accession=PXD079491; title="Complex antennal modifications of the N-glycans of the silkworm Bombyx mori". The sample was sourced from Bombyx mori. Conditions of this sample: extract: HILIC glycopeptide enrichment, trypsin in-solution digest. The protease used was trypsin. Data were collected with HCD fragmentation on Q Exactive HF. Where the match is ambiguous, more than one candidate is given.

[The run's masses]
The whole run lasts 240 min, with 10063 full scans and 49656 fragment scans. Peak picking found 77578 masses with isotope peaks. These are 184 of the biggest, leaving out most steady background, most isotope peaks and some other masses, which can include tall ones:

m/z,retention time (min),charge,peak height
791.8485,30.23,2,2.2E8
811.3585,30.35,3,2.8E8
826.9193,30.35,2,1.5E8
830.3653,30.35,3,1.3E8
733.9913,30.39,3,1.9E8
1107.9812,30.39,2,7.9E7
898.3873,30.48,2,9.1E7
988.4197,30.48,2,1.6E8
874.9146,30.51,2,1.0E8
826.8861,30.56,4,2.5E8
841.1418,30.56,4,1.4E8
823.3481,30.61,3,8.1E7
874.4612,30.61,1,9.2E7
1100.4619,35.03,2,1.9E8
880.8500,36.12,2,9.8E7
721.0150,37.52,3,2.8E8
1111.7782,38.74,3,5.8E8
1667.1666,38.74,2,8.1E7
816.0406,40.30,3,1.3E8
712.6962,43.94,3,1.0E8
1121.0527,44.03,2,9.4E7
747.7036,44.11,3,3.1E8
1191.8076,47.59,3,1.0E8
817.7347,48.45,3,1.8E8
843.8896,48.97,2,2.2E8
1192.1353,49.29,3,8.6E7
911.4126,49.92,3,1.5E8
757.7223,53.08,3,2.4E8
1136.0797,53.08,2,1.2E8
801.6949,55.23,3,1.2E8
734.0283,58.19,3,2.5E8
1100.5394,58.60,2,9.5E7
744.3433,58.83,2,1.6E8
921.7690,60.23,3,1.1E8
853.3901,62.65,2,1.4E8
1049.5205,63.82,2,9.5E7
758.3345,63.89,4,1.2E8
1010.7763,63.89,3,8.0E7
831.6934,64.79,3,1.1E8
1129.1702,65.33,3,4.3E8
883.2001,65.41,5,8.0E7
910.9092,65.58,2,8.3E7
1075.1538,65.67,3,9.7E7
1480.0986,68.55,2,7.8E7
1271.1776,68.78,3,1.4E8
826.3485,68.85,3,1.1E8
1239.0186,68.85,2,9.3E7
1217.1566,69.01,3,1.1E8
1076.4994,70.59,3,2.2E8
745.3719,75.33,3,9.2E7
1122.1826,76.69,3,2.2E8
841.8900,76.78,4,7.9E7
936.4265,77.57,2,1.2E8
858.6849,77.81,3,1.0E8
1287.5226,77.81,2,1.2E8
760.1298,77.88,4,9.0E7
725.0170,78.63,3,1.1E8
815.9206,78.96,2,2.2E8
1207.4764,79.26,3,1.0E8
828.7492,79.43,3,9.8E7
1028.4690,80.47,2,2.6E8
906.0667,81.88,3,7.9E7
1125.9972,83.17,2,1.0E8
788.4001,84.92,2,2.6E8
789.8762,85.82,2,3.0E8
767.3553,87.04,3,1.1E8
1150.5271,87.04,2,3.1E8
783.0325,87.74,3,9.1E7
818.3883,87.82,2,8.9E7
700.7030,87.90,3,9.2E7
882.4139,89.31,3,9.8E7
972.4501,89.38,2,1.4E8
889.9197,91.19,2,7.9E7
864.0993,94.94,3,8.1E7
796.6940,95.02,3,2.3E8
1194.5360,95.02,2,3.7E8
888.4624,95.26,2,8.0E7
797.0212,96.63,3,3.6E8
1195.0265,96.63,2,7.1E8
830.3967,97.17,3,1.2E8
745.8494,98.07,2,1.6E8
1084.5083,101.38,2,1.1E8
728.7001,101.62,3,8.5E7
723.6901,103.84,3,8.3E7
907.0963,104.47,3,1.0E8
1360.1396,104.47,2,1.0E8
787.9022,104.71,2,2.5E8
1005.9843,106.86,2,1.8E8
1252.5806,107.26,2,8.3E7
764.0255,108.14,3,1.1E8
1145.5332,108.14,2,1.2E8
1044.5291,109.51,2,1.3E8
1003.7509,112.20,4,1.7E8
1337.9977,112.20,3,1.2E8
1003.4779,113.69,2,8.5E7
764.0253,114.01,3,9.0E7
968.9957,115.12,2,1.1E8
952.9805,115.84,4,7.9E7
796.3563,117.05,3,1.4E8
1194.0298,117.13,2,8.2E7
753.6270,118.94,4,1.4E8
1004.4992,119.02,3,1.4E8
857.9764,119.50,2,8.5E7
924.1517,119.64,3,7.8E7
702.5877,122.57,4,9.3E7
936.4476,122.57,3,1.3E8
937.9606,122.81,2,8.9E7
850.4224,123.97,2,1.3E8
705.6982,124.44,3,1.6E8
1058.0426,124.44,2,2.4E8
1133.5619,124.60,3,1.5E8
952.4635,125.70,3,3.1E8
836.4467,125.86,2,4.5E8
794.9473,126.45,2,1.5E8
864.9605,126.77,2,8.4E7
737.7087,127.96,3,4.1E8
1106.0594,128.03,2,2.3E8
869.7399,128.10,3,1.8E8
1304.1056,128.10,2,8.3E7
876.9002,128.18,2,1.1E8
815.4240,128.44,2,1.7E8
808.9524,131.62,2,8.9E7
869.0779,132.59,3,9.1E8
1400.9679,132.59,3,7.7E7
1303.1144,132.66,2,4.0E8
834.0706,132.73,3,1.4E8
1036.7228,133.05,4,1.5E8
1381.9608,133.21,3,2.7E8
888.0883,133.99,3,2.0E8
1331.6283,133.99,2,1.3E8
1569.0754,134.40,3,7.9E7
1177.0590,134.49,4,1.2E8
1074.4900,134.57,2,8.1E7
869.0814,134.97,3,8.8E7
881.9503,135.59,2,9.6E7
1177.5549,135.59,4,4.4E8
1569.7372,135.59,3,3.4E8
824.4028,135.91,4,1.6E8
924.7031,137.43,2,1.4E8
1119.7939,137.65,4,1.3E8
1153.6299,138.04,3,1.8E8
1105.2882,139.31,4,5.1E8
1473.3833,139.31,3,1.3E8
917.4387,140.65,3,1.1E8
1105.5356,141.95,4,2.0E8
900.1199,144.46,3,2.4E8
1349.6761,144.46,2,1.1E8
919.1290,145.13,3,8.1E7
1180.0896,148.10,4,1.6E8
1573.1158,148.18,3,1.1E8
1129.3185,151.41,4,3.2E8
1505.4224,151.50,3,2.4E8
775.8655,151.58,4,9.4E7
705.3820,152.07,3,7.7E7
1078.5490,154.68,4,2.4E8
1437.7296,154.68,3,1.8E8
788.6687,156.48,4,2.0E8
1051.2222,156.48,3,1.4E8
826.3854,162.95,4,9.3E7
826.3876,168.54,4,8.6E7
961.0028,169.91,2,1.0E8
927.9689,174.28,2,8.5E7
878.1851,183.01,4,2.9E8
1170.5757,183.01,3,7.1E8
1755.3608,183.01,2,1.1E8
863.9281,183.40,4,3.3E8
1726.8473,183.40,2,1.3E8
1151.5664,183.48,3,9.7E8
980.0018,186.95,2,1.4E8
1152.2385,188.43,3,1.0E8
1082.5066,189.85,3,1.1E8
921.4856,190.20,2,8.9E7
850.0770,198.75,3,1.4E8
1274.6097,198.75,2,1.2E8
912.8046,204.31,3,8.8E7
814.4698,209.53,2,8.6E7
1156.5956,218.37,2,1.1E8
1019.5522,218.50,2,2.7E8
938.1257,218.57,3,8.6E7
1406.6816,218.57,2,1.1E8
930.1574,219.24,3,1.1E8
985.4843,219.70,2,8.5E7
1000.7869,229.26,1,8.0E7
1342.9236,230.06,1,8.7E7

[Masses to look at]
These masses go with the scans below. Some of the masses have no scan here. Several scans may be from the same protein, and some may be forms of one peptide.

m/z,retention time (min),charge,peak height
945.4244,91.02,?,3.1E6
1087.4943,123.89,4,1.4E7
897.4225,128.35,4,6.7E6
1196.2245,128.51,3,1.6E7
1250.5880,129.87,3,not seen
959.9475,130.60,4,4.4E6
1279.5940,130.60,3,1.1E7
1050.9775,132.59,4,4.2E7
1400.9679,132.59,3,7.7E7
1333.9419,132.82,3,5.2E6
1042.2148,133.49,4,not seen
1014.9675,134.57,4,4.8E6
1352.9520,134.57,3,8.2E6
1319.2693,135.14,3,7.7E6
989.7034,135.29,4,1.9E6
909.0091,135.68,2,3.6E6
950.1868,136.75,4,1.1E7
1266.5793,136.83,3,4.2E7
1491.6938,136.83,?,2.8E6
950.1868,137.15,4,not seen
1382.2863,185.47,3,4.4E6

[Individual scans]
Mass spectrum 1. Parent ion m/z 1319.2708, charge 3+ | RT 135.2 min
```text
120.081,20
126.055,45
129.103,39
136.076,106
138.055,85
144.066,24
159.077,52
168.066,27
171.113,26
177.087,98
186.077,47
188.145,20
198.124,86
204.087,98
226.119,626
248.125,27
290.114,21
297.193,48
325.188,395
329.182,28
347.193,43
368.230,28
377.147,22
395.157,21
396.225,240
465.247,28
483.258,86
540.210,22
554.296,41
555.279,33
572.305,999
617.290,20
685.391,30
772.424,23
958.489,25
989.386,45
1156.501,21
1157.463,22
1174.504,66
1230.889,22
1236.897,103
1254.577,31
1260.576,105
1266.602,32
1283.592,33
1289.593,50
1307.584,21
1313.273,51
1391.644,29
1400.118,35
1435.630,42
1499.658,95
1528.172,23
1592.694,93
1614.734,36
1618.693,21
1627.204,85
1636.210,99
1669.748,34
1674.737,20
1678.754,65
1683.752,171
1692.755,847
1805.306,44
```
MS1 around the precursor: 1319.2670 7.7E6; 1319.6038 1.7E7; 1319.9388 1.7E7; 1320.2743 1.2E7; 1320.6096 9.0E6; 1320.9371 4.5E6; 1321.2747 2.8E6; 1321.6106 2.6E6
Candidate peptides: {"GSYSYTNTDGKPETITYFADETGYHAQGESIPQVASA": "probable, 90%"}
Fragment assignments: 120.081 is imm F; 136.076 is imm Y; 159.077 is y2-H2O; 171.113 is int. VA; 177.087 is y2; 198.124 is int. PQ-CO; 226.119 is int. PQ; 248.125 is y3; 290.114 is b3-H2O; 325.188 is int. PQV; 329.182 is y4-H2O; 347.193 is y4; 377.147 is b4-H2O; 395.157 is b4; 396.225 is int. PQVA; 483.258 is int. PQVAS; 540.210 is b5-H2O; 554.296 is y6-H2O; 555.279 is y6-NH3; 572.305 is y6; 685.391 is y7; 772.424 is y8; 958.489 is y10; 989.386 is b9; 1156.501 is b11-H2O; 1174.504 is b11; 1313.273 is p-H2O+++; 1391.644 is y26++; 1400.118 is b25++; 1435.630 is b26++; 1499.658 is b27++; 1528.172 is b28++; 1592.694 is b29++; 1614.734 is b15; 1627.204 is b30-H2O++; 1636.210 is b30++; 1683.752 is b31-H2O++; 1692.755 is b31++; 1805.306 is b33++

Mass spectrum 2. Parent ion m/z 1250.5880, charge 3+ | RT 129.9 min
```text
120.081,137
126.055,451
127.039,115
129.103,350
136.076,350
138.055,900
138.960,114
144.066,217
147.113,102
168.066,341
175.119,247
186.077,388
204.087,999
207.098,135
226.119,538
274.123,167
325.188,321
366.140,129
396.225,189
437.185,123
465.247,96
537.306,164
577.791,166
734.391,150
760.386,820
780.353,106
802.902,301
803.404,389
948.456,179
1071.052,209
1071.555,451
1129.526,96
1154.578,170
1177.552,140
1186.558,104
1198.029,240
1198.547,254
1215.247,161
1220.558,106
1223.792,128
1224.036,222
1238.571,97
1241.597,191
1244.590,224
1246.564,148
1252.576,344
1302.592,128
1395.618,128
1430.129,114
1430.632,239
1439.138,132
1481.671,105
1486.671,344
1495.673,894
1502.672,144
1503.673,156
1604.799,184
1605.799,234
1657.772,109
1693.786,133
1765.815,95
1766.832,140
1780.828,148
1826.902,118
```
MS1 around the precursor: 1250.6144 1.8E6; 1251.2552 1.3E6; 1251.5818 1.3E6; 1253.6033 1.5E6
Candidate peptides: {"YTNTDGKPETITYFADETGYHAQGESIPQVASATS": "probable, 90%"}
Fragment assignments: 120.081 is imm F; 136.076 is imm Y; 207.098 is y2; 325.188 is int. PQV; 396.225 is int. PQVA; 760.386 is y8; 780.353 is b7; 1129.526 is y12-NH3; 1238.571 is b22++; 1244.590 is p-H2O+++; 1302.592 is b23++; 1395.618 is b25++; 1430.129 is b26-H2O++; 1430.632 is b26-NH3++; 1439.138 is b26++; 1486.671 is b27-H2O++; 1495.673 is b27++; 1657.772 is b30++

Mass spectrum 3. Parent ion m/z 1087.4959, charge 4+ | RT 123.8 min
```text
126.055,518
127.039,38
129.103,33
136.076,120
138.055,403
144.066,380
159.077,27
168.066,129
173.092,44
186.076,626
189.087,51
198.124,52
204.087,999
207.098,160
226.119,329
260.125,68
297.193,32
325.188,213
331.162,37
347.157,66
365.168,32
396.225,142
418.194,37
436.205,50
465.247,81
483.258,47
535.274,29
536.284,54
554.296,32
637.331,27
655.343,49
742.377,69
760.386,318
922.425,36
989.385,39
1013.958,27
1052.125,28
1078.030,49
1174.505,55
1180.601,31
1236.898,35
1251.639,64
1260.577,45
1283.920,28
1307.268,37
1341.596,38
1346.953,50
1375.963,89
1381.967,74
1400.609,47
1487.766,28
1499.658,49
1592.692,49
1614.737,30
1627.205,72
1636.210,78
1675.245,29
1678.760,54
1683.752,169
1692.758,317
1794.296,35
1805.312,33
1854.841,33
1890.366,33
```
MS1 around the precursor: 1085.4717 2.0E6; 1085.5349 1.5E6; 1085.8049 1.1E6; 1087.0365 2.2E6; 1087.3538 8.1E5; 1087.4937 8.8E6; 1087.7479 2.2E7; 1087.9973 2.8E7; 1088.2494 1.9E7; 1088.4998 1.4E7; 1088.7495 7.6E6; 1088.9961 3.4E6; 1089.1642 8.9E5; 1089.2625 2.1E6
Candidate peptides: no peptide assigned

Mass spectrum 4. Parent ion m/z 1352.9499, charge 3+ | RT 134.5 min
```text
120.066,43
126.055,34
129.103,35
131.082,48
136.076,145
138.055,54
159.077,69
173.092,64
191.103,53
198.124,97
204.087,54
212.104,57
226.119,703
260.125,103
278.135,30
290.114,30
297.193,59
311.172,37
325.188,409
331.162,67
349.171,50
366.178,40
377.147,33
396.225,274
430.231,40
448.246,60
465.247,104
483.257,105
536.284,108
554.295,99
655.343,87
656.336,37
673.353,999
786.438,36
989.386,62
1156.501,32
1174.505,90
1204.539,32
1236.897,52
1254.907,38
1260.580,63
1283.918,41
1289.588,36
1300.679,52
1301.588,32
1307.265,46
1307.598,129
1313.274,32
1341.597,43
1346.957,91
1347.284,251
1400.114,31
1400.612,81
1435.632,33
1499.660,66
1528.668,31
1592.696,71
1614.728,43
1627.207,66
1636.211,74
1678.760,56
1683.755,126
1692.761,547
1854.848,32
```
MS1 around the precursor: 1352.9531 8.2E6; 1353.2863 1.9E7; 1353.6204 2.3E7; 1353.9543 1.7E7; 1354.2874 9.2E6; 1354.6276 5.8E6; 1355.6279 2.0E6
Relative to scan 1, the neutral mass is about 101.04 Da heavier. Recurring here: that scan's b11, b15, b25++, b26++, b27++, b29++, b30++ and b31++. Moved by the same mass: scan 1's y3 to 349.171 (y4 here), y6 to 673.353 (y7 here), y7 to 786.438 (y8 here).
Candidate peptides: {"GSYSYTNTDGKPETITYFADETGYHAQGESIPQVASAT": "probable, 90%"}
Fragment assignments: 120.066 is y1; 131.082 is int. TG-CO; 136.076 is imm Y; 159.077 is int. TG; 173.092 is y2-H2O; 191.103 is y2; 198.124 is int. PQ-CO; 226.119 is int. PQ; 260.125 is y3-H2O; 278.135 is y3; 290.114 is b3-H2O; 325.188 is int. PQV; 331.162 is y4-H2O; 349.171 is y4; 377.147 is b4-H2O; 396.225 is int. PQVA; 430.231 is y5-H2O; 448.246 is y5; 483.257 is int. PQVAS; 554.295 is int. PQVASA; 655.343 is y7-H2O; 656.336 is y7-NH3; 673.353 is y7; 786.438 is y8; 989.386 is b9; 1156.501 is b11-H2O; 1174.505 is b11; 1346.957 is p-H2O+++; 1347.284 is p-NH3+++; 1400.114 is b25++; 1400.612 is b13; 1435.632 is b26++; 1499.660 is b27++; 1592.696 is b29++; 1614.728 is b15; 1627.207 is b30-H2O++; 1636.211 is b30++; 1683.755 is b31-H2O++; 1692.761 is b31++; 1854.848 is b34++

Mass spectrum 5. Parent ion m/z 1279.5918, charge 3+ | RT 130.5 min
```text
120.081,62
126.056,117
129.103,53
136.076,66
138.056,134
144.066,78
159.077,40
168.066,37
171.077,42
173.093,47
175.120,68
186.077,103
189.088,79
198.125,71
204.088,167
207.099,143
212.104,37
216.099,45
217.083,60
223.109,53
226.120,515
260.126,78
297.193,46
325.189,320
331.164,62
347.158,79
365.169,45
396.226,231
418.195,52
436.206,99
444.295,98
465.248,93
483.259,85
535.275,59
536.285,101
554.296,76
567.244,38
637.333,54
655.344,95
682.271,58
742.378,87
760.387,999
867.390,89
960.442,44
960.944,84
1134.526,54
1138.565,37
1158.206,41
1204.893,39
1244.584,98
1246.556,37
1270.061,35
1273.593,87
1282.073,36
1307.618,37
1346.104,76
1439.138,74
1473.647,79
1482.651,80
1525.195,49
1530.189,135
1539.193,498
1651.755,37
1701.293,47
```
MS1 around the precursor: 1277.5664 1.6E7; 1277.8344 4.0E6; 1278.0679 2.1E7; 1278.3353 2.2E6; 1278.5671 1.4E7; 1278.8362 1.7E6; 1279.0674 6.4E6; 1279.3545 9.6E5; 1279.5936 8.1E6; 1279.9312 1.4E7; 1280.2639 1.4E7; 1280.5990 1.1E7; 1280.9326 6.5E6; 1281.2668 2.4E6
Compared with scan 2, this peptide measures about 87.01 Da heavier. The peaks in common include scan 2's y2 and y8. Moved by the same mass, divided by the ion's charge: that scan's b22++ to 1282.073 (b23++ here), b23++ to 1346.104 (b24++ here), b25++ to 1439.138 (b26++ here), b26++ to 1482.651 (b27++ here), b27++ to 1539.193 (b28++ here).
Candidate peptides: {"SYTNTDGKPETITYFADETGYHAQGESIPQVASATS": "probable, 90%"}
Fragment assignments: 120.081 is imm F; 136.076 is imm Y; 159.077 is int. TG; 173.093 is int. AT; 189.088 is y2-H2O; 198.125 is int. PQ-CO; 207.099 is y2; 216.099 is int. TN; 217.083 is int. TD; 223.109 is a2; 226.120 is int. PQ; 260.126 is y3-H2O; 325.189 is int. PQV; 331.164 is int. ASAT; 347.158 is y4-H2O; 365.169 is y4; 396.226 is int. PQVA; 418.195 is y5-H2O; 436.206 is y5; 483.259 is int. PQVAS; 535.275 is y6; 554.296 is int. PQVASA; 567.244 is b5; 682.271 is b6; 742.378 is y8-H2O; 760.387 is y8; 867.390 is b8; 1246.556 is b22++; 1273.593 is p-H2O+++; 1282.073 is b23++; 1307.618 is b12; 1346.104 is b24++; 1439.138 is b26++; 1473.647 is b27-H2O++; 1482.651 is b27++; 1530.189 is b28-H2O++; 1539.193 is b28++; 1651.755 is b30++; 1701.293 is b31++

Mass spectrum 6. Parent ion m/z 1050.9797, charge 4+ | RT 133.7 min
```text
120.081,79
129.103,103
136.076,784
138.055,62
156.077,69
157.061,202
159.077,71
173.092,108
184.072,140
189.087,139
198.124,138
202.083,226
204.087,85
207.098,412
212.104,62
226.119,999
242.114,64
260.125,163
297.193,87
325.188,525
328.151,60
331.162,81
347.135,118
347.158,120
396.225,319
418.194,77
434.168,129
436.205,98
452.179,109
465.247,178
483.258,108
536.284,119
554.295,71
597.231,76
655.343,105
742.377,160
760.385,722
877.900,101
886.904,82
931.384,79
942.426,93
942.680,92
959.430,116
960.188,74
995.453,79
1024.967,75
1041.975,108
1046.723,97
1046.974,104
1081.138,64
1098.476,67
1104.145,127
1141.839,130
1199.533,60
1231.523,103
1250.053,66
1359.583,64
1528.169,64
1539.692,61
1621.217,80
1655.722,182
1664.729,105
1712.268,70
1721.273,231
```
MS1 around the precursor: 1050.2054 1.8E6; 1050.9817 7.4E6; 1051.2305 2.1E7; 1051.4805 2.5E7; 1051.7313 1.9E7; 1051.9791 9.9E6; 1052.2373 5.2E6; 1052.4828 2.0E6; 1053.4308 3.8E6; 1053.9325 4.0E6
Candidate peptides: {"(cam)-GSYSYTNTDGKPETITYFADETGYHAQGESIPQVASATS": "outside chance, 30%"}
Fragment assignments: 120.081 is imm F; 136.076 is imm Y; 159.077 is int. TG; 173.092 is int. AT; 184.072 is b2-H2O; 189.087 is y2-H2O; 198.124 is int. PQ-CO; 202.083 is b2; 207.098 is y2; 226.119 is int. PQ; 260.125 is y3-H2O; 325.188 is int. PQV; 328.151 is int. PET; 331.162 is int. ASAT; 347.135 is b3-H2O; 347.158 is y4-H2O; 396.225 is int. PQVA; 418.194 is y5-H2O; 434.168 is b4-H2O; 436.205 is y5; 452.179 is b4; 483.258 is int. PQVAS; 554.295 is int. PQVASA; 597.231 is b5-H2O; 742.377 is y8-H2O; 760.385 is y8; 877.900 is b16-H2O++; 886.904 is b16++; 931.384 is b8; 959.430 is b17-H2O++; 1041.975 is b18++; 1046.723 is p-NH3++++; 1046.974 is p-NH3++++ iso1; 1081.138 is b29+++; 1199.533 is b21++; 1231.523 is b11; 1250.053 is b22++; 1528.169 is b27++; 1621.217 is b29++; 1655.722 is b30-H2O++; 1664.729 is b30++; 1712.268 is b31-H2O++; 1721.273 is b31++

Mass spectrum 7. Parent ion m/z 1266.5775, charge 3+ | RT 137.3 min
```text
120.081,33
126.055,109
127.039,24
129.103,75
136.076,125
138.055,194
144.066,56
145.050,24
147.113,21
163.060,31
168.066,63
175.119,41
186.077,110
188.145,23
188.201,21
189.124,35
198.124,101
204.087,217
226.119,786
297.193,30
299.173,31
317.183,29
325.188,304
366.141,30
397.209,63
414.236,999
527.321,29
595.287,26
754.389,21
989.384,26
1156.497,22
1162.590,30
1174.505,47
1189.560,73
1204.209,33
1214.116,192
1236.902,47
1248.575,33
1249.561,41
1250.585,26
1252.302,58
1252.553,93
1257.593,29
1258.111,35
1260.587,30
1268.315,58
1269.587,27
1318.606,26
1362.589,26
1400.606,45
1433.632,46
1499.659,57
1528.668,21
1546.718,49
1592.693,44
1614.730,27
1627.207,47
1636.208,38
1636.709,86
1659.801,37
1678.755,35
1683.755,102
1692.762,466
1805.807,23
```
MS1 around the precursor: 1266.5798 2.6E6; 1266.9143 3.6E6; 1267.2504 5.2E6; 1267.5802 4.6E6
Compared with scan 1, this peptide measures about 158.08 Da lighter. The peaks in common include scan 1's b9, b11, b15, b27++, b29++, b30++ and b31++. Shifted by that mass: that scan's y6 to 414.236 (y4 here), y7 to 527.321 (y5 here).
Candidate peptides: {"GSYSYTNTDGKPETITYFADETGYHAQGESIPQVA": "probable, 90%"}
Fragment assignments: 120.081 is imm F; 136.076 is imm Y; 189.124 is y2; 299.173 is y3-H2O; 317.183 is y3; 325.188 is int. PQV; 397.209 is y4-NH3; 414.236 is y4; 527.321 is y5; 989.384 is b9; 1156.497 is b11-H2O; 1174.505 is b11; 1400.606 is b13; 1499.659 is b27++; 1592.693 is b29++; 1614.730 is b15; 1627.207 is b30-H2O++; 1636.208 is b30++; 1636.709 is b30++ iso1; 1683.755 is y16-H2O; 1692.762 is b31++

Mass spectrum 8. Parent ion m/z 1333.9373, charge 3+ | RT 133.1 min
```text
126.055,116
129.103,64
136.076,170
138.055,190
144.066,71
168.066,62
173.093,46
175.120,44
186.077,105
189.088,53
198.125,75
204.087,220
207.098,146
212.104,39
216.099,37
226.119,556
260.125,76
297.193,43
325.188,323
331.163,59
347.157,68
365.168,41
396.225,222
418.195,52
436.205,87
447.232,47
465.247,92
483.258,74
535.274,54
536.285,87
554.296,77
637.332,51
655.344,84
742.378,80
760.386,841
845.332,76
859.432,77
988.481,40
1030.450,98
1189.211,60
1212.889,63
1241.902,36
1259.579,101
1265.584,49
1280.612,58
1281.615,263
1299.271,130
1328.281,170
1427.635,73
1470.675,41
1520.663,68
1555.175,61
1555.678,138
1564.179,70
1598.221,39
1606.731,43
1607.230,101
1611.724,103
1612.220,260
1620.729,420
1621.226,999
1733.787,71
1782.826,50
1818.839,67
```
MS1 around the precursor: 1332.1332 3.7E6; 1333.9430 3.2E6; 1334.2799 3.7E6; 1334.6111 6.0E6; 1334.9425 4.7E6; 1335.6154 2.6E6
Compared with scan 5, this peptide measures about 163.04 Da heavier. The peaks in common include that scan's y2, y4, y5, y6 and y8. Moved by the same mass, divided by the ion's charge: scan 5's b12 to 1470.675 (b13 here), b24++ to 1427.635 (b25++ here), b26++ to 1520.663 (b27++ here), b27++ to 1564.179 (b28++ here), b28++ to 1620.729 (b29++ here).
Candidate peptides: {"YSYTNTDGKPETITYFADETGYHAQGESIPQVASATS": "probable, 90%"}
Fragment assignments: 136.076 is imm Y; 173.093 is int. AT; 189.088 is y2-H2O; 198.125 is int. PQ-CO; 207.098 is y2; 216.099 is int. TN; 226.119 is int. PQ; 260.125 is y3-H2O; 325.188 is int. PQV; 331.163 is int. ASAT; 347.157 is y4-H2O; 365.168 is y4; 396.225 is int. PQVA; 418.195 is y5-H2O; 436.205 is y5; 483.258 is int. PQVAS; 535.274 is y6; 554.296 is int. PQVASA; 742.378 is y8-H2O; 760.386 is y8; 845.332 is b7; 1030.450 is b9; 1265.584 is y24++; 1328.281 is p-NH3+++; 1427.635 is b25++; 1470.675 is b13; 1520.663 is b27++; 1555.175 is b28-H2O++; 1555.678 is b28-NH3++; 1564.179 is b28++; 1611.724 is b29-H2O++; 1612.220 is b29-NH3++; 1620.729 is b29++; 1621.226 is b29++ iso1; 1782.826 is b32++

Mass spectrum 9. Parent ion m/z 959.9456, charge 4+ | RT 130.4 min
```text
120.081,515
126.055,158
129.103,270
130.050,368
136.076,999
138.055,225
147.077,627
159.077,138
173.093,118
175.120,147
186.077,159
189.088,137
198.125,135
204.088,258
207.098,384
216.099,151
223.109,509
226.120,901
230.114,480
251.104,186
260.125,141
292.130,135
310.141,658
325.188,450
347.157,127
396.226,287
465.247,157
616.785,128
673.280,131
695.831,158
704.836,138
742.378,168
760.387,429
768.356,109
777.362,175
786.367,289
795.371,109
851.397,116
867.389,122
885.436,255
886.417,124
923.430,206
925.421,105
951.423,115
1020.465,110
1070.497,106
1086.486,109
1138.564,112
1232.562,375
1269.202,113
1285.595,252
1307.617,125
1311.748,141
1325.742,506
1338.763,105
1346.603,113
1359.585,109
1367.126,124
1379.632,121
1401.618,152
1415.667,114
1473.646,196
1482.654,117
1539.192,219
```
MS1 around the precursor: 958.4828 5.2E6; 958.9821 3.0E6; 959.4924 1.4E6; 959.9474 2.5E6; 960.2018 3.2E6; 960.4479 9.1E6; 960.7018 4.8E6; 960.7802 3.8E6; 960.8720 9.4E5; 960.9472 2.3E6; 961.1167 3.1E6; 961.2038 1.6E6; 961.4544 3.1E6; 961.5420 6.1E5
Same neutral mass as scan 5, at another charge and at about the same time. Recurring here: scan 5's b8, b12, b27++, b28++, y2 and y8.
Candidate peptides: {"SYTNTDGKPETITYFADETGYHAQGESIPQVASATS": "uncertain, 60%"}
Fragment assignments: 120.081 is imm F; 136.076 is imm Y; 189.088 is y2-H2O; 207.098 is y2; 223.109 is a2; 230.114 is int. ASA; 251.104 is b2; 260.125 is y3-H2O; 325.188 is int. PQV; 347.157 is y4-H2O; 396.226 is int. PQVA; 695.831 is b13-H2O++; 704.836 is b13++; 742.378 is y8-H2O; 760.387 is y8; 777.362 is b14-H2O++; 786.367 is b14++; 851.397 is b15-NH3++; 867.389 is b8; 886.417 is b16-H2O++; 1307.617 is b12; 1473.646 is b27-H2O++; 1482.654 is b27++; 1539.192 is b28++

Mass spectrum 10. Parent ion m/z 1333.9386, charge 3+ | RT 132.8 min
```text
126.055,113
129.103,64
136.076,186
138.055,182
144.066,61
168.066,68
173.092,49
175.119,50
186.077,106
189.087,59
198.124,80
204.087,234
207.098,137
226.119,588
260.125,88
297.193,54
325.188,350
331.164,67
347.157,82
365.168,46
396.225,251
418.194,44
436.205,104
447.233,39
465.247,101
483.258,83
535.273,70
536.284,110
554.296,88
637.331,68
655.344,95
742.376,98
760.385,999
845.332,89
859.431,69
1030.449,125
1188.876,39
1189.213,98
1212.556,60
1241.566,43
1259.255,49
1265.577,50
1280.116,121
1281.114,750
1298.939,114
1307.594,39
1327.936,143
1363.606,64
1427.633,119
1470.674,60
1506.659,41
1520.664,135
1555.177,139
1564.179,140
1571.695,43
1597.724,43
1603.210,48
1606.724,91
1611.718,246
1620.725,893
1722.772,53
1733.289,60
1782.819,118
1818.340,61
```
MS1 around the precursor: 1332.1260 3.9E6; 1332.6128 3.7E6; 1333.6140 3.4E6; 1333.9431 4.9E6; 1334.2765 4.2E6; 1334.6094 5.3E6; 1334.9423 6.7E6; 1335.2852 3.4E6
Same precursor as scan 8 and at about the same time. Shared peaks include that scan's b29++, b32++, y2, y4, y5, y6, y8 and y24++.
Candidate peptides: {"YSYTNTDGKPETITYFADETGYHAQGESIPQVASATS": "probable, 90%"}
Fragment assignments: 136.076 is imm Y; 173.092 is int. AT; 189.087 is y2-H2O; 198.124 is int. PQ-CO; 207.098 is y2; 226.119 is int. PQ; 260.125 is y3-H2O; 325.188 is int. PQV; 331.164 is int. ASAT; 347.157 is y4-H2O; 365.168 is y4; 396.225 is int. PQVA; 418.194 is y5-H2O; 436.205 is y5; 483.258 is int. PQVAS; 535.273 is y6; 554.296 is int. PQVASA; 742.376 is y8-H2O; 760.385 is y8; 845.332 is b7; 1030.449 is b9; 1265.577 is y24++; 1327.936 is p-H2O+++; 1363.606 is b24++; 1427.633 is b25++; 1470.674 is b13; 1520.664 is b27++; 1555.177 is b28-H2O++; 1564.179 is b28++; 1611.718 is b29-H2O++; 1620.725 is b29++; 1733.289 is b31++; 1782.819 is b32++; 1818.340 is b33++

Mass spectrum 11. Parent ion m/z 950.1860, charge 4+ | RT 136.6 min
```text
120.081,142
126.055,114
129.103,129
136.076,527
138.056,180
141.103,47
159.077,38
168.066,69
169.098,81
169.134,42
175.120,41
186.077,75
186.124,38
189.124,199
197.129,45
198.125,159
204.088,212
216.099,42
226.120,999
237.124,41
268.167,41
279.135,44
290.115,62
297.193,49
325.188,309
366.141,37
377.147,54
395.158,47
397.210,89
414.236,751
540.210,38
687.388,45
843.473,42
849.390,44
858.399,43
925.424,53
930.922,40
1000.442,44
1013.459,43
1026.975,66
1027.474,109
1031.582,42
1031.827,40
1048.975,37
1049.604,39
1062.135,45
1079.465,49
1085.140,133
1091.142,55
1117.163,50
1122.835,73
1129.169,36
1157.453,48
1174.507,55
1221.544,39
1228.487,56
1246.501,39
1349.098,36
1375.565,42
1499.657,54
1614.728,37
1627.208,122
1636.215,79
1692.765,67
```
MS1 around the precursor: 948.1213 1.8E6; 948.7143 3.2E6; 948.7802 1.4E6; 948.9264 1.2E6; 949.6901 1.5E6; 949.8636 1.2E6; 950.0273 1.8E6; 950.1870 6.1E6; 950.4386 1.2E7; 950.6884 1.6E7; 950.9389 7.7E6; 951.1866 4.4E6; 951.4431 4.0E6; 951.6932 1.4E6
Same neutral mass as scan 7, in a different charge state. Recurring here: scan 7's b11, b15, b27++, b30++, b31++, y2 and y4.
Candidate peptides: {"GSYSYTNTDGKPETITYFADETGYHAQGESIPQVA": "probable, 90%"}
Fragment assignments: 120.081 is imm F; 136.076 is imm Y; 159.077 is int. TG; 186.124 is int. GK; 189.124 is y2; 198.125 is int. PQ-CO; 216.099 is int. TN; 226.120 is int. PQ; 290.115 is b3-H2O; 325.188 is int. PQV; 377.147 is b4-H2O; 395.158 is b4; 397.210 is y4-NH3; 414.236 is y4; 540.210 is b5-H2O; 849.390 is b16-H2O++; 858.399 is b16++; 930.922 is b17-H2O++; 1013.459 is b18++; 1048.975 is b19++; 1062.135 is b29+++; 1091.142 is b30+++; 1174.507 is b11; 1221.544 is b22++; 1499.657 is b27++; 1614.728 is b15; 1627.208 is b30-H2O++; 1636.215 is b30++; 1692.765 is b31++

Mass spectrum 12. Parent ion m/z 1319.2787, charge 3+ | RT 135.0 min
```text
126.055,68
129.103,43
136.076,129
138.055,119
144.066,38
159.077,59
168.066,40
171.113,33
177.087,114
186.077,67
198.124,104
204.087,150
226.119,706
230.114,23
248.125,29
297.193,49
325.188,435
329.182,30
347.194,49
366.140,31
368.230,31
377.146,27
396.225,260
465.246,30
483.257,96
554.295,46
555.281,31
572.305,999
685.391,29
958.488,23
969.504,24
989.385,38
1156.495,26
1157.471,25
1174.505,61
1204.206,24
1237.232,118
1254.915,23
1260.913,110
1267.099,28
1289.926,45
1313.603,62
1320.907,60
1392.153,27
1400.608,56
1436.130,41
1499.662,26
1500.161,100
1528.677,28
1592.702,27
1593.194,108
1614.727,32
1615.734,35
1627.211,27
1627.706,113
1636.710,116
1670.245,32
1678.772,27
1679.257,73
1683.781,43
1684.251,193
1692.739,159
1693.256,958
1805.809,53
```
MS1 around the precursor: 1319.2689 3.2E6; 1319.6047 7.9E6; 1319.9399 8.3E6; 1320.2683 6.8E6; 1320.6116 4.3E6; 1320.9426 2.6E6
Same precursor as scan 1 and at about the same time. Shared peaks include that scan's b29++, b31++, y2, y3, y4, y6, y7 and y10.
Candidate peptides: {"GSYSYTNTDGKPETITYFADETGYHAQGESIPQVASA": "probable, 90%"}
Fragment assignments: 136.076 is imm Y; 159.077 is y2-H2O; 177.087 is y2; 230.114 is y3-H2O; 248.125 is y3; 325.188 is int. PQV; 329.182 is y4-H2O; 347.194 is y4; 377.146 is b4-H2O; 396.225 is int. PQVA; 483.257 is int. PQVAS; 554.295 is y6-H2O; 555.281 is y6-NH3; 572.305 is y6; 685.391 is y7; 958.488 is y10; 989.385 is b9; 1156.495 is b11-H2O; 1157.471 is b11-NH3; 1174.505 is b11; 1313.603 is p-NH3+++; 1400.608 is b13; 1499.662 is b27++; 1592.702 is b29++; 1614.727 is b15; 1615.734 is b15 iso1; 1627.211 is b30-H2O++; 1627.706 is b30-NH3++; 1684.251 is b31-NH3++; 1692.739 is b31++

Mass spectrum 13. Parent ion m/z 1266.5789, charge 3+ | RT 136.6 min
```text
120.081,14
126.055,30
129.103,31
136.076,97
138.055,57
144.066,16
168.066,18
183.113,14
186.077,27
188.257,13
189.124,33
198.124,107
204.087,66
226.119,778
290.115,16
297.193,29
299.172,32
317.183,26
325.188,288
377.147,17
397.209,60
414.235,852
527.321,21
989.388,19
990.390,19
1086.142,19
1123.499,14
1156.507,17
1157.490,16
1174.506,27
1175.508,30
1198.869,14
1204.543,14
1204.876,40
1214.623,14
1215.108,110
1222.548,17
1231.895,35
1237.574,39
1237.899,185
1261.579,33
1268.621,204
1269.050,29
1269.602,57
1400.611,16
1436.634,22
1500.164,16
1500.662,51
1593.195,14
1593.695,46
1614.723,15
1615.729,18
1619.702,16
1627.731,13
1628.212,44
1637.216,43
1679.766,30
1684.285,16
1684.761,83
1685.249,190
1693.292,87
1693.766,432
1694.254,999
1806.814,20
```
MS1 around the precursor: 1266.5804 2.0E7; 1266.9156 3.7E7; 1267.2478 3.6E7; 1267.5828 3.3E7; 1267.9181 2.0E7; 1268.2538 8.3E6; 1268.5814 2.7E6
The same neutral mass as scan 11, in a different charge state and at about the same time. The peaks in common include scan 11's b11, b15, y2 and y4.
Candidate peptides: {"GSYSYTNTDGKPETITYFADETGYHAQGESIPQVA": "uncertain, 60%"}
Fragment assignments: 120.081 is imm F; 136.076 is imm Y; 189.124 is y2; 290.115 is b3-H2O; 299.172 is y3-H2O; 317.183 is y3; 325.188 is int. PQV; 377.147 is b4-H2O; 397.209 is y4-NH3; 414.235 is y4; 527.321 is y5; 989.388 is b9; 990.390 is b9 iso1; 1174.506 is b11; 1175.508 is b11 iso1; 1400.611 is b13; 1614.723 is b15; 1615.729 is b15 iso1; 1684.761 is y16-NH3; 1693.292 is y31-H2O++; 1693.766 is y31-NH3++; 1694.254 is y31-NH3++ iso1

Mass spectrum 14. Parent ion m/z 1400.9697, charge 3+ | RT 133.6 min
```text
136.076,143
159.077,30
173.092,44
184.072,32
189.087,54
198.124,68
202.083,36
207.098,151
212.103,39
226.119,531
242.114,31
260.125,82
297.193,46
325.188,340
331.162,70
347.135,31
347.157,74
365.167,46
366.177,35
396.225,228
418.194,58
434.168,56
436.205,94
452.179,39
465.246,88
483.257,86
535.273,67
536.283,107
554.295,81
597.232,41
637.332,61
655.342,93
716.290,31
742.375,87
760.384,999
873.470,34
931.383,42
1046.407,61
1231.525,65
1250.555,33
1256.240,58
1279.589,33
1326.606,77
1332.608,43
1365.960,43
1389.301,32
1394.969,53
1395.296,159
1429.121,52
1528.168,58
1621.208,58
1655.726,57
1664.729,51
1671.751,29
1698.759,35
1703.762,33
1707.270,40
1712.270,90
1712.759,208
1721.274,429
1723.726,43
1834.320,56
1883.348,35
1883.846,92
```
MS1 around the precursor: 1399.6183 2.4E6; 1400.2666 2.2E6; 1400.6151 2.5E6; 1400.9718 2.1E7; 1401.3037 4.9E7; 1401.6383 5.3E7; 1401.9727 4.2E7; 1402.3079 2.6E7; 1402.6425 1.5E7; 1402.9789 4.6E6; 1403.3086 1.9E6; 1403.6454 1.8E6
Candidate peptides: {"(cam)-GSYSYTNTDGKPETITYFADETGYHAQGESIPQVASATS": "outside chance, 35%"}
Fragment assignments: 136.076 is imm Y; 159.077 is int. TG; 173.092 is int. AT; 184.072 is b2-H2O; 189.087 is y2-H2O; 198.124 is int. PQ-CO; 202.083 is b2; 207.098 is y2; 226.119 is int. PQ; 260.125 is y3-H2O; 325.188 is int. PQV; 331.162 is int. ASAT; 347.135 is b3-H2O; 347.157 is y4-H2O; 365.167 is y4; 396.225 is int. PQVA; 418.194 is y5-H2O; 434.168 is b4-H2O; 436.205 is y5; 452.179 is b4; 483.257 is int. PQVAS; 535.273 is y6; 554.295 is int. PQVASA; 597.232 is b5-H2O; 716.290 is b6; 742.375 is y8-H2O; 760.384 is y8; 873.470 is y9; 931.383 is b8; 1046.407 is b9; 1231.525 is b11; 1279.589 is y36+++; 1394.969 is p-H2O+++; 1395.296 is p-NH3+++; 1528.168 is b27++; 1621.208 is b29++; 1655.726 is b30-H2O++; 1664.729 is b30++; 1671.751 is b15; 1712.759 is b31-NH3++; 1721.274 is b31++; 1883.348 is b34++; 1883.846 is b34++ iso1

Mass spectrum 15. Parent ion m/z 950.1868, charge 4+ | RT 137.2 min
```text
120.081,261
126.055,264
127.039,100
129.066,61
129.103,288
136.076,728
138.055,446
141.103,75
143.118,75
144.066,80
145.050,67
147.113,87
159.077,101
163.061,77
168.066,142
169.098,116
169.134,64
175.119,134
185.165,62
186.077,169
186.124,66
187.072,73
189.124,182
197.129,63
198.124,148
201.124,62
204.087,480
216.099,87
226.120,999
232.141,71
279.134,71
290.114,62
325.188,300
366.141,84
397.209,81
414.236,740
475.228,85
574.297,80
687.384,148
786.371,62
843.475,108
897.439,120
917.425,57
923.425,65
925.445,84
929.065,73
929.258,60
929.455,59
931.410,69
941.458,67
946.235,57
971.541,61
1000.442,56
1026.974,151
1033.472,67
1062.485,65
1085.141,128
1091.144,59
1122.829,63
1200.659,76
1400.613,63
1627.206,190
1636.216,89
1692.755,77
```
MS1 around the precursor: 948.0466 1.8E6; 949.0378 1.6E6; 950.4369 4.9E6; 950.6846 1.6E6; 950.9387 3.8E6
The same precursor as scan 11. The peaks in common include that scan's b30++, b30+++, b31++, y2 and y4.
Candidate peptides: {"GSYSYTNTDGKPETITYFADETGYHAQGESIPQVA": "uncertain, 60%"}
Fragment assignments: 120.081 is imm F; 136.076 is imm Y; 189.124 is y2; 290.114 is b3-H2O; 325.188 is int. PQV; 397.209 is y4-NH3; 414.236 is y4; 931.410 is b17-NH3++; 1033.472 is y19-NH3++; 1091.144 is b30+++; 1400.613 is b13; 1627.206 is b30-H2O++; 1636.216 is b30++; 1692.755 is b31++

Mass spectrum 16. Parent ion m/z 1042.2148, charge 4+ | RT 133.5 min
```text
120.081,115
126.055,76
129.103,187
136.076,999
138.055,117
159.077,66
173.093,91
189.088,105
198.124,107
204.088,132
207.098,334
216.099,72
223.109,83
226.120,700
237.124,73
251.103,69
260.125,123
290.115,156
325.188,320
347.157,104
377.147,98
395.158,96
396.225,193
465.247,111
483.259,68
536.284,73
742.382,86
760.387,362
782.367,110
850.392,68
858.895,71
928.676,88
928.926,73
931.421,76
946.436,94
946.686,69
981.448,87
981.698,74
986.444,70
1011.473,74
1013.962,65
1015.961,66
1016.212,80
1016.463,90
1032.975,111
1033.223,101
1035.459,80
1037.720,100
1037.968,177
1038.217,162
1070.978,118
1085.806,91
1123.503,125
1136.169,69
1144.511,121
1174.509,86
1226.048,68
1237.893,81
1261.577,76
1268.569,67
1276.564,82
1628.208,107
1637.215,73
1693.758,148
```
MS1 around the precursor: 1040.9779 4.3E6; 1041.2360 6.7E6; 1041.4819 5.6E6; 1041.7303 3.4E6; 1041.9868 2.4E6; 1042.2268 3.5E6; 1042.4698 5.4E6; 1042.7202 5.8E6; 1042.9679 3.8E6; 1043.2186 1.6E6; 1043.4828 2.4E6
Candidate peptides: {"GSYSYTNTDGKPETITYFADETGYHAQGESIPQVASATS with a sodium ion in place of a proton (+21.982 Da) (unlocalised)": "uncertain, 40%"}
Fragment assignments: 120.081 is imm F; 136.076 is imm Y; 159.077 is int. TG; 173.093 is int. AT; 189.088 is y2-H2O; 198.124 is int. PQ-CO; 207.098 is y2; 216.099 is int. TN; 223.109 is int. SY-CO; 226.120 is int. PQ; 251.103 is int. SY; 260.125 is y3-H2O; 290.115 is b3-H2O; 325.188 is int. PQV; 347.157 is y4-H2O; 377.147 is b4-H2O; 395.158 is b4; 396.225 is int. PQVA; 483.259 is int. PQVAS; 742.382 is y8-H2O; 760.387 is y8; 931.421 is b17-NH3++; 1035.459 is y20++; 1037.720 is p-H2O++++; 1037.968 is p-NH3++++; 1038.217 is p-NH3++++ iso1; 1070.978 is y21++; 1136.169 is b31+++; 1144.511 is y22++; 1174.509 is b11; 1226.048 is y23++; 1276.564 is y24++

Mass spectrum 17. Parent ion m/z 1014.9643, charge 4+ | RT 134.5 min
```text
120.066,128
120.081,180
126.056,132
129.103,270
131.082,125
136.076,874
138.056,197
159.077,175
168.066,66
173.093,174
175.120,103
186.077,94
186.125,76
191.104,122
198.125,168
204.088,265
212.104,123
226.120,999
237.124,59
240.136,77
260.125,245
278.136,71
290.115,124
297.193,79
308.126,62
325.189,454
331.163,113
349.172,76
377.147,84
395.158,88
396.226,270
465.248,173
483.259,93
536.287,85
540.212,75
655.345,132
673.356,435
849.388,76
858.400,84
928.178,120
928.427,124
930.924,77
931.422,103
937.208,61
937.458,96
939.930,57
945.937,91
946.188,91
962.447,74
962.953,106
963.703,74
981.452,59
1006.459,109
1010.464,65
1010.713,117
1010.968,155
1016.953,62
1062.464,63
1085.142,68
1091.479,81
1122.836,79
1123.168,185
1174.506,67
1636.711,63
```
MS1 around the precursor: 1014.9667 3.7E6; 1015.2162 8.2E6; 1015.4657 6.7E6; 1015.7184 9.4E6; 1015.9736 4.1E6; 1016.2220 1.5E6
Same neutral mass as scan 4, in a different charge state and at about the same time. Recurring here: scan 4's b11, y1, y2, y3, y4 and y7.
Candidate peptides: {"GSYSYTNTDGKPETITYFADETGYHAQGESIPQVASAT": "probable, 90%"}
Fragment assignments: 120.066 is y1; 120.081 is imm F; 136.076 is imm Y; 173.093 is y2-H2O; 191.104 is y2; 260.125 is y3-H2O; 278.136 is y3; 290.115 is b3-H2O; 308.126 is b3; 325.189 is int. PQV; 331.163 is y4-H2O; 349.172 is y4; 377.147 is b4-H2O; 395.158 is b4; 396.226 is int. PQVA; 483.259 is int. PQVAS; 540.212 is b5-H2O; 655.345 is y7-H2O; 673.356 is y7; 849.388 is b16-H2O++; 858.400 is b16++; 930.924 is b17-H2O++; 931.422 is b17-NH3++; 939.930 is b17++; 1010.464 is p-H2O++++; 1010.713 is p-NH3++++; 1010.968 is p-NH3++++ iso1; 1174.506 is b11

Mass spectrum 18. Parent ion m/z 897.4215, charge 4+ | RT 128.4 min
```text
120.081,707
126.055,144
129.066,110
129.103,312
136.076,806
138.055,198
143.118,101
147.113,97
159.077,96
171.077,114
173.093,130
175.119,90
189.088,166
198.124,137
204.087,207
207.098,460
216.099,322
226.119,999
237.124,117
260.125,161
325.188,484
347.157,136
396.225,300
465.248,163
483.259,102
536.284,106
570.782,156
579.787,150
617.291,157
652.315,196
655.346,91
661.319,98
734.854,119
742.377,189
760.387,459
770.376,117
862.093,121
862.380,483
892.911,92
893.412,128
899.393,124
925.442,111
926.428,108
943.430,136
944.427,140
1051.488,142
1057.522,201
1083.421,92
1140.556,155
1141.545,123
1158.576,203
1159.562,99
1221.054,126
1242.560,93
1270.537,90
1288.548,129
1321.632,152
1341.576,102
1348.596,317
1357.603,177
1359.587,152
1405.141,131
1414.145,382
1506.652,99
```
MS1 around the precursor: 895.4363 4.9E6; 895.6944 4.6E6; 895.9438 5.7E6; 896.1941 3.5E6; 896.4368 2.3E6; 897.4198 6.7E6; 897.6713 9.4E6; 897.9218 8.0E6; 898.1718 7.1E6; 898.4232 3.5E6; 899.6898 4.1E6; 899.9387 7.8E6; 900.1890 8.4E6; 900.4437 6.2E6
Against scan 2, this peptide measures about 163.09 Da lighter. The peaks in common include that scan's y2 and y8. Shifted by that mass, divided by the ion's charge: scan 2's b23++ to 1221.054 (b22++ here), b26++ to 1357.603 (b25++ here), b27++ to 1414.145 (b26++ here).
Candidate peptides: {"TNTDGKPETITYFADETGYHAQGESIPQVASATS": "probable, 90%"}
Fragment assignments: 120.081 is imm F; 136.076 is imm Y; 159.077 is int. TG; 173.093 is int. AT; 189.088 is y2-H2O; 198.124 is int. PQ-CO; 207.098 is y2; 216.099 is b2; 226.119 is int. PQ; 260.125 is y3-H2O; 325.188 is int. PQV; 347.157 is y4-H2O; 396.225 is int. PQVA; 483.259 is int. PQVAS; 570.782 is b11-H2O++; 579.787 is b11++; 617.291 is b6; 652.315 is b12-H2O++; 661.319 is b12++; 734.854 is b13++; 742.377 is y8-H2O; 760.387 is y8; 770.376 is b14++; 892.911 is p-H2O++++; 926.428 is b9-H2O; 944.427 is b9; 1057.522 is b10; 1140.556 is b11-H2O; 1141.545 is b11-NH3; 1158.576 is b11; 1221.054 is b22++; 1321.632 is b12; 1348.596 is b25-H2O++; 1357.603 is b25++; 1405.141 is b26-H2O++; 1414.145 is b26++

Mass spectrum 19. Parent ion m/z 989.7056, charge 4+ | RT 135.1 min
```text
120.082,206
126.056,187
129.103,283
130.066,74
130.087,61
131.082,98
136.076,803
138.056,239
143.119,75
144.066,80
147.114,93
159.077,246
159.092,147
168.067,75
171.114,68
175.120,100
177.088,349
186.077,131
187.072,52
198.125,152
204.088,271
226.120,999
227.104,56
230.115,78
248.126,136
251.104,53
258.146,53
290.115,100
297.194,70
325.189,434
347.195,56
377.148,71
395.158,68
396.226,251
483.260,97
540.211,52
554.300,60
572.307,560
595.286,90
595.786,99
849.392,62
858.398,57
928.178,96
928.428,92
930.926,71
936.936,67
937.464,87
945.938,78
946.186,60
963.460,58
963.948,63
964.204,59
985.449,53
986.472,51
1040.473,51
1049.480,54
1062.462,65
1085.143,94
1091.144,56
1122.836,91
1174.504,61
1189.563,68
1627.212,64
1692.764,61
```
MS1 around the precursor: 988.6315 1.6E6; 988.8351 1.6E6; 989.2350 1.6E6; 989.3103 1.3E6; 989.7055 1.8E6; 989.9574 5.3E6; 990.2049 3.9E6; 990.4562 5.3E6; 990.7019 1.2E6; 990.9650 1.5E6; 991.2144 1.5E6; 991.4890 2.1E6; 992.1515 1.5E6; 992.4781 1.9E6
Same neutral mass as scan 1, at another charge and at about the same time. The peaks in common include that scan's b4, b11, b31++, y2, y3, y4 and y6.
Candidate peptides: {"GSYSYTNTDGKPETITYFADETGYHAQGESIPQVASA": "uncertain, 60%"}
Fragment assignments: 120.082 is imm F; 136.076 is imm Y; 159.077 is y2-H2O; 177.088 is y2; 230.115 is y3-H2O; 248.126 is y3; 258.146 is int. VAS; 290.115 is b3-H2O; 325.189 is int. PQV; 347.195 is y4; 377.148 is b4-H2O; 395.158 is b4; 396.226 is int. PQVA; 483.260 is int. PQVAS; 540.211 is b5-H2O; 554.300 is y6-H2O; 572.307 is y6; 849.392 is b16-H2O++; 858.398 is b16++; 930.926 is b17-H2O++; 985.449 is p-NH3++++; 1040.473 is b19-NH3++; 1091.144 is b30+++; 1174.504 is b11; 1627.212 is b30-H2O++; 1692.764 is b31++

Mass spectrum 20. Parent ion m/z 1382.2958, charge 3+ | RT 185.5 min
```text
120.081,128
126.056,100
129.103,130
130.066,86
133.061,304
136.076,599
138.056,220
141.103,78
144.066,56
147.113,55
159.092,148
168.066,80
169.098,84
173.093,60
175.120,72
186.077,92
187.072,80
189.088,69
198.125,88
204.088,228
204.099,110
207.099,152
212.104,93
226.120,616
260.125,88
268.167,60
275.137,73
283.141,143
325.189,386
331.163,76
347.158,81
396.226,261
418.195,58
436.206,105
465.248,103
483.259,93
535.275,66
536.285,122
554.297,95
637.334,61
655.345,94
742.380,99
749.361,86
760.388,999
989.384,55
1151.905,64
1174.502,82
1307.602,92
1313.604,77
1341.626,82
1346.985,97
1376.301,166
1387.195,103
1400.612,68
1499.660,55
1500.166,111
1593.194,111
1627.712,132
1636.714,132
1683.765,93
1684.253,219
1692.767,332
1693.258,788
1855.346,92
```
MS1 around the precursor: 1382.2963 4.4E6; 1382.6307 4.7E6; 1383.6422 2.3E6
Compared with scan 4, the neutral mass is about 88.04 Da heavier. Recurring here: that scan's b9, b11 and b13. Shifted by that mass, divided by the ion's charge: scan 4's b29++ to 1636.714 (b30++ here).
Candidate peptides: {"GSYSYTNTDGKPETITYFADETGYHAQ(deam)GESIPQVASATS": "uncertain, 60%", "GSYSYTN(deam)TDGKPETITYFADETGYHAQGESIPQVASATS": "outside chance, 5%"}
Fragment assignments (top candidate): 120.081 is imm F; 136.076 is imm Y; 173.093 is int. AT; 187.072 is int. AD; 189.088 is y2-H2O; 198.125 is int. PQ-CO; 207.099 is y2; 226.120 is int. PQ; 260.125 is y3-H2O; 325.189 is int. PQV; 331.163 is int. ASAT; 347.158 is y4-H2O; 396.226 is int. PQVA; 418.195 is y5-H2O; 436.206 is y5; 483.259 is int. PQVAS; 535.275 is y6; 554.297 is int. PQVASA; 742.380 is y8-H2O; 760.388 is y8; 989.384 is b9; 1174.502 is b11; 1313.604 is y25-H2O++; 1376.301 is p-H2O+++; 1400.612 is b13; 1500.166 is b27++; 1593.194 is b29++; 1627.712 is b30-H2O++; 1636.714 is b30++; 1684.253 is b31-H2O++; 1693.258 is b31++; 1855.346 is b34++

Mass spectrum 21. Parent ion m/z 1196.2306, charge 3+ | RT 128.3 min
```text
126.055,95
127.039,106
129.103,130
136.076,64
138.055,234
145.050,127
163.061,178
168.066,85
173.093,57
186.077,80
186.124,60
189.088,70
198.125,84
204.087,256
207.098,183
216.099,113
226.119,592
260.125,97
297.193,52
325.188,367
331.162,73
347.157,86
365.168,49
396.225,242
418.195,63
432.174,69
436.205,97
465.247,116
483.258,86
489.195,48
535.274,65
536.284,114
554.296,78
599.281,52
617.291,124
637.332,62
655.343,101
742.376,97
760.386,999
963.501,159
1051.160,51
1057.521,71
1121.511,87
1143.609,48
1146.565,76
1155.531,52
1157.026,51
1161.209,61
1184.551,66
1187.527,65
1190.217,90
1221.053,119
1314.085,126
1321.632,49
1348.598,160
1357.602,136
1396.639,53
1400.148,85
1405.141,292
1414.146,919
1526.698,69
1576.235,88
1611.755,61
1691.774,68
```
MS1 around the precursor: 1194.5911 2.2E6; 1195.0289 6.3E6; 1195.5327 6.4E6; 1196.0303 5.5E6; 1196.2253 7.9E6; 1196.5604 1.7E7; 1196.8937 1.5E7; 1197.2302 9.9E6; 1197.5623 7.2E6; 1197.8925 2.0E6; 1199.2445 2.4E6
Same neutral mass as scan 18, at another charge and at about the same time. Shared peaks include that scan's b6, b10, b12, b22++, b25++, b26++, y2 and y8.
Candidate peptides: {"TNTDGKPETITYFADETGYHAQGESIPQVASATS": "probable, 90%"}
Fragment assignments: 136.076 is imm Y; 173.093 is int. AT; 186.124 is int. GK; 189.088 is y2-H2O; 198.125 is int. PQ-CO; 207.098 is y2; 216.099 is b2; 226.119 is int. PQ; 260.125 is y3-H2O; 325.188 is int. PQV; 331.162 is int. ASAT; 347.157 is y4-H2O; 365.168 is y4; 396.225 is int. PQVA; 418.195 is y5-H2O; 432.174 is b4; 436.205 is y5; 483.258 is int. PQVAS; 489.195 is b5; 535.274 is y6; 554.296 is int. PQVASA; 599.281 is b6-H2O; 617.291 is b6; 742.376 is y8-H2O; 760.386 is y8; 1057.521 is b10; 1121.511 is b20++; 1146.565 is y12; 1157.026 is b21++; 1190.217 is p-H2O+++; 1221.053 is b22++; 1314.085 is b24++; 1321.632 is b12; 1348.598 is b25-H2O++; 1357.602 is b25++; 1405.141 is b26-H2O++; 1414.146 is b26++; 1526.698 is b28++; 1576.235 is b29++; 1611.755 is b30++

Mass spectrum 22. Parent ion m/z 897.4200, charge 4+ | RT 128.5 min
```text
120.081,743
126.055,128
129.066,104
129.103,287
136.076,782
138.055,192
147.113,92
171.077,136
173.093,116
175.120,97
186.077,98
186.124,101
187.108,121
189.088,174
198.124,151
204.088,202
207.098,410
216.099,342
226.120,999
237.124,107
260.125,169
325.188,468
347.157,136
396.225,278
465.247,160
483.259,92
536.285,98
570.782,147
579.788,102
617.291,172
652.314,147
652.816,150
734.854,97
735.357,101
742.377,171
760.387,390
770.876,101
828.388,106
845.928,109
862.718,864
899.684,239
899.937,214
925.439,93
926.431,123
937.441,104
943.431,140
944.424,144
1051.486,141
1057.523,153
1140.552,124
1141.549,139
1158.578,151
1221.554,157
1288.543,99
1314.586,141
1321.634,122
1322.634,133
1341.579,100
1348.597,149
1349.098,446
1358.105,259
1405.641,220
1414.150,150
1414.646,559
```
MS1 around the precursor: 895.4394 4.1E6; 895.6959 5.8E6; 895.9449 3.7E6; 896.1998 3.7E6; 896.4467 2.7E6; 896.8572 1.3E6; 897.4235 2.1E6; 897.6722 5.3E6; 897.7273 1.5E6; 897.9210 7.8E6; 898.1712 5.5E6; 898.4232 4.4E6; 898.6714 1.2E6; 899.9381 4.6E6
The same precursor as scan 18 and at about the same time. Recurring here: that scan's b10, b11, b11++, b12, b13++, b26++, y2 and y8.
Candidate peptides: {"TNTDGKPETITYFADETGYHAQGESIPQVASATS": "probable, 90%"}
Fragment assignments: 120.081 is imm F; 136.076 is imm Y; 173.093 is int. AT; 186.124 is int. GK; 189.088 is y2-H2O; 198.124 is int. PQ-CO; 207.098 is y2; 216.099 is b2; 226.120 is int. PQ; 260.125 is y3-H2O; 325.188 is int. PQV; 347.157 is y4-H2O; 396.225 is int. PQVA; 483.259 is int. PQVAS; 570.782 is b11-H2O++; 579.788 is b11++; 617.291 is b6; 652.314 is b12-H2O++; 652.816 is b12-H2O++ iso1; 734.854 is b13++; 735.357 is b13++ iso1; 742.377 is y8-H2O; 760.387 is y8; 926.431 is b9-H2O; 1057.523 is b10; 1140.552 is b11-H2O; 1141.549 is b11-NH3; 1158.578 is b11; 1321.634 is b12; 1322.634 is b12 iso1; 1348.597 is b25-H2O++; 1349.098 is b25-NH3++; 1405.641 is b26-NH3++; 1414.150 is b26++

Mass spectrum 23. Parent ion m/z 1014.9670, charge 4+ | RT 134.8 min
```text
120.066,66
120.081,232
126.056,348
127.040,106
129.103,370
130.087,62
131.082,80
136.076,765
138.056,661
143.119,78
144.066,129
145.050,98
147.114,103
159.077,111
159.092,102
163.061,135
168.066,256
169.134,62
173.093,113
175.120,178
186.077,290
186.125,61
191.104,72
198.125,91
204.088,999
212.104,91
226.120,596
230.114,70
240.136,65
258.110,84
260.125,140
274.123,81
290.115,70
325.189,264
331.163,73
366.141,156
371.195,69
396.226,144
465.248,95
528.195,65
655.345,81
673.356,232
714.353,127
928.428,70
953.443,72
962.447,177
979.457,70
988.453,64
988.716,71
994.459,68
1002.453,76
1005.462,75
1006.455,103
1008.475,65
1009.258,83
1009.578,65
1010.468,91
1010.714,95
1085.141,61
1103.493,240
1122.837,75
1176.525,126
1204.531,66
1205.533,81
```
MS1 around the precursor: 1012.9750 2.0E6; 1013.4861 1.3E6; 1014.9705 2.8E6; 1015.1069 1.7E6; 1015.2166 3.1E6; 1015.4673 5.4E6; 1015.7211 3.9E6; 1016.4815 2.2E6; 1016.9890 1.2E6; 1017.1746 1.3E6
The same precursor as scan 17 and at about the same time. Shared peaks include that scan's y1, y2 and y7.
Candidate peptides: {"GSYSYTNTDGKPETITYFADETGYHAQGESIPQVASAT": "uncertain, 60%"}
Fragment assignments: 120.066 is y1; 120.081 is imm F; 136.076 is imm Y; 173.093 is y2-H2O; 191.104 is y2; 212.104 is int. ASA-H2O; 230.114 is int. ASA; 260.125 is y3-H2O; 290.115 is b3-H2O; 325.189 is int. PQV; 331.163 is y4-H2O; 396.226 is int. PQVA; 655.345 is y7-H2O; 673.356 is y7; 1010.468 is p-H2O++++; 1010.714 is p-NH3++++

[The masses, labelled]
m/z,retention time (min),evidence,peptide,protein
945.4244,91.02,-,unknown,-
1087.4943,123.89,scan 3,unknown,-
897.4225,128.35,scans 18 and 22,TNTDGKPETITYFADETGYHAQGESIPQVASATS,BMWCP11
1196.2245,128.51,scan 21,TNTDGKPETITYFADETGYHAQGESIPQVASATS,BMWCP11
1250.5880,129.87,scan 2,YTNTDGKPETITYFADETGYHAQGESIPQVASATS,BMWCP11
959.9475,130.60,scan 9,SYTNTDGKPETITYFADETGYHAQGESIPQVASATS (uncertain),"BMWCP11, if the peptide is right"
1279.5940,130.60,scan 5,SYTNTDGKPETITYFADETGYHAQGESIPQVASATS,BMWCP11
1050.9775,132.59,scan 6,(cam)-GSYSYTNTDGKPETITYFADETGYHAQGESIPQVASATS (only a guess),"BMWCP11, if the peptide is right"
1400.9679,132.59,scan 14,(cam)-GSYSYTNTDGKPETITYFADETGYHAQGESIPQVASATS (only a guess),"BMWCP11, if the peptide is right"
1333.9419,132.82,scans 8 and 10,YSYTNTDGKPETITYFADETGYHAQGESIPQVASATS,BMWCP11
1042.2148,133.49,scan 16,GSYSYTNTDGKPETITYFADETGYHAQGESIPQVASATS with a sodium ion in place of a proton (+21.982 Da) (unlocalised) (only a guess),"BMWCP11, if the peptide is right"
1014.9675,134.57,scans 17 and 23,GSYSYTNTDGKPETITYFADETGYHAQGESIPQVASAT,BMWCP11
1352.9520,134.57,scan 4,GSYSYTNTDGKPETITYFADETGYHAQGESIPQVASAT,BMWCP11
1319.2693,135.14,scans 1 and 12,GSYSYTNTDGKPETITYFADETGYHAQGESIPQVASA,BMWCP11
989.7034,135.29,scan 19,GSYSYTNTDGKPETITYFADETGYHAQGESIPQVASA (uncertain),"BMWCP11, if the peptide is right"
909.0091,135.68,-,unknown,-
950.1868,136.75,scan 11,GSYSYTNTDGKPETITYFADETGYHAQGESIPQVA,BMWCP11
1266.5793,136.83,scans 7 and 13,GSYSYTNTDGKPETITYFADETGYHAQGESIPQVA,BMWCP11
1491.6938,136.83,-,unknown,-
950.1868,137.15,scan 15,GSYSYTNTDGKPETITYFADETGYHAQGESIPQVA (uncertain),"BMWCP11, if the peptide is right"
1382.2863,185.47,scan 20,GSYSYTNTDGKPETITYFADETGYHAQ(deam)GESIPQVASATS (uncertain),"BMWCP11, if the peptide is right"

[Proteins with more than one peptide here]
- Scans 1, 2, 4, 5, 7, 8, 10, 11, 12, 17, 18, 21 and 22: 7 peptides of Cuticle protein (BMWCP11, Q1XGY6). These scans cover residues 76-114 of its 114 residues. Scans 6, 9, 13, 14, 15, 16, 19, 20 and 23 may belong here too.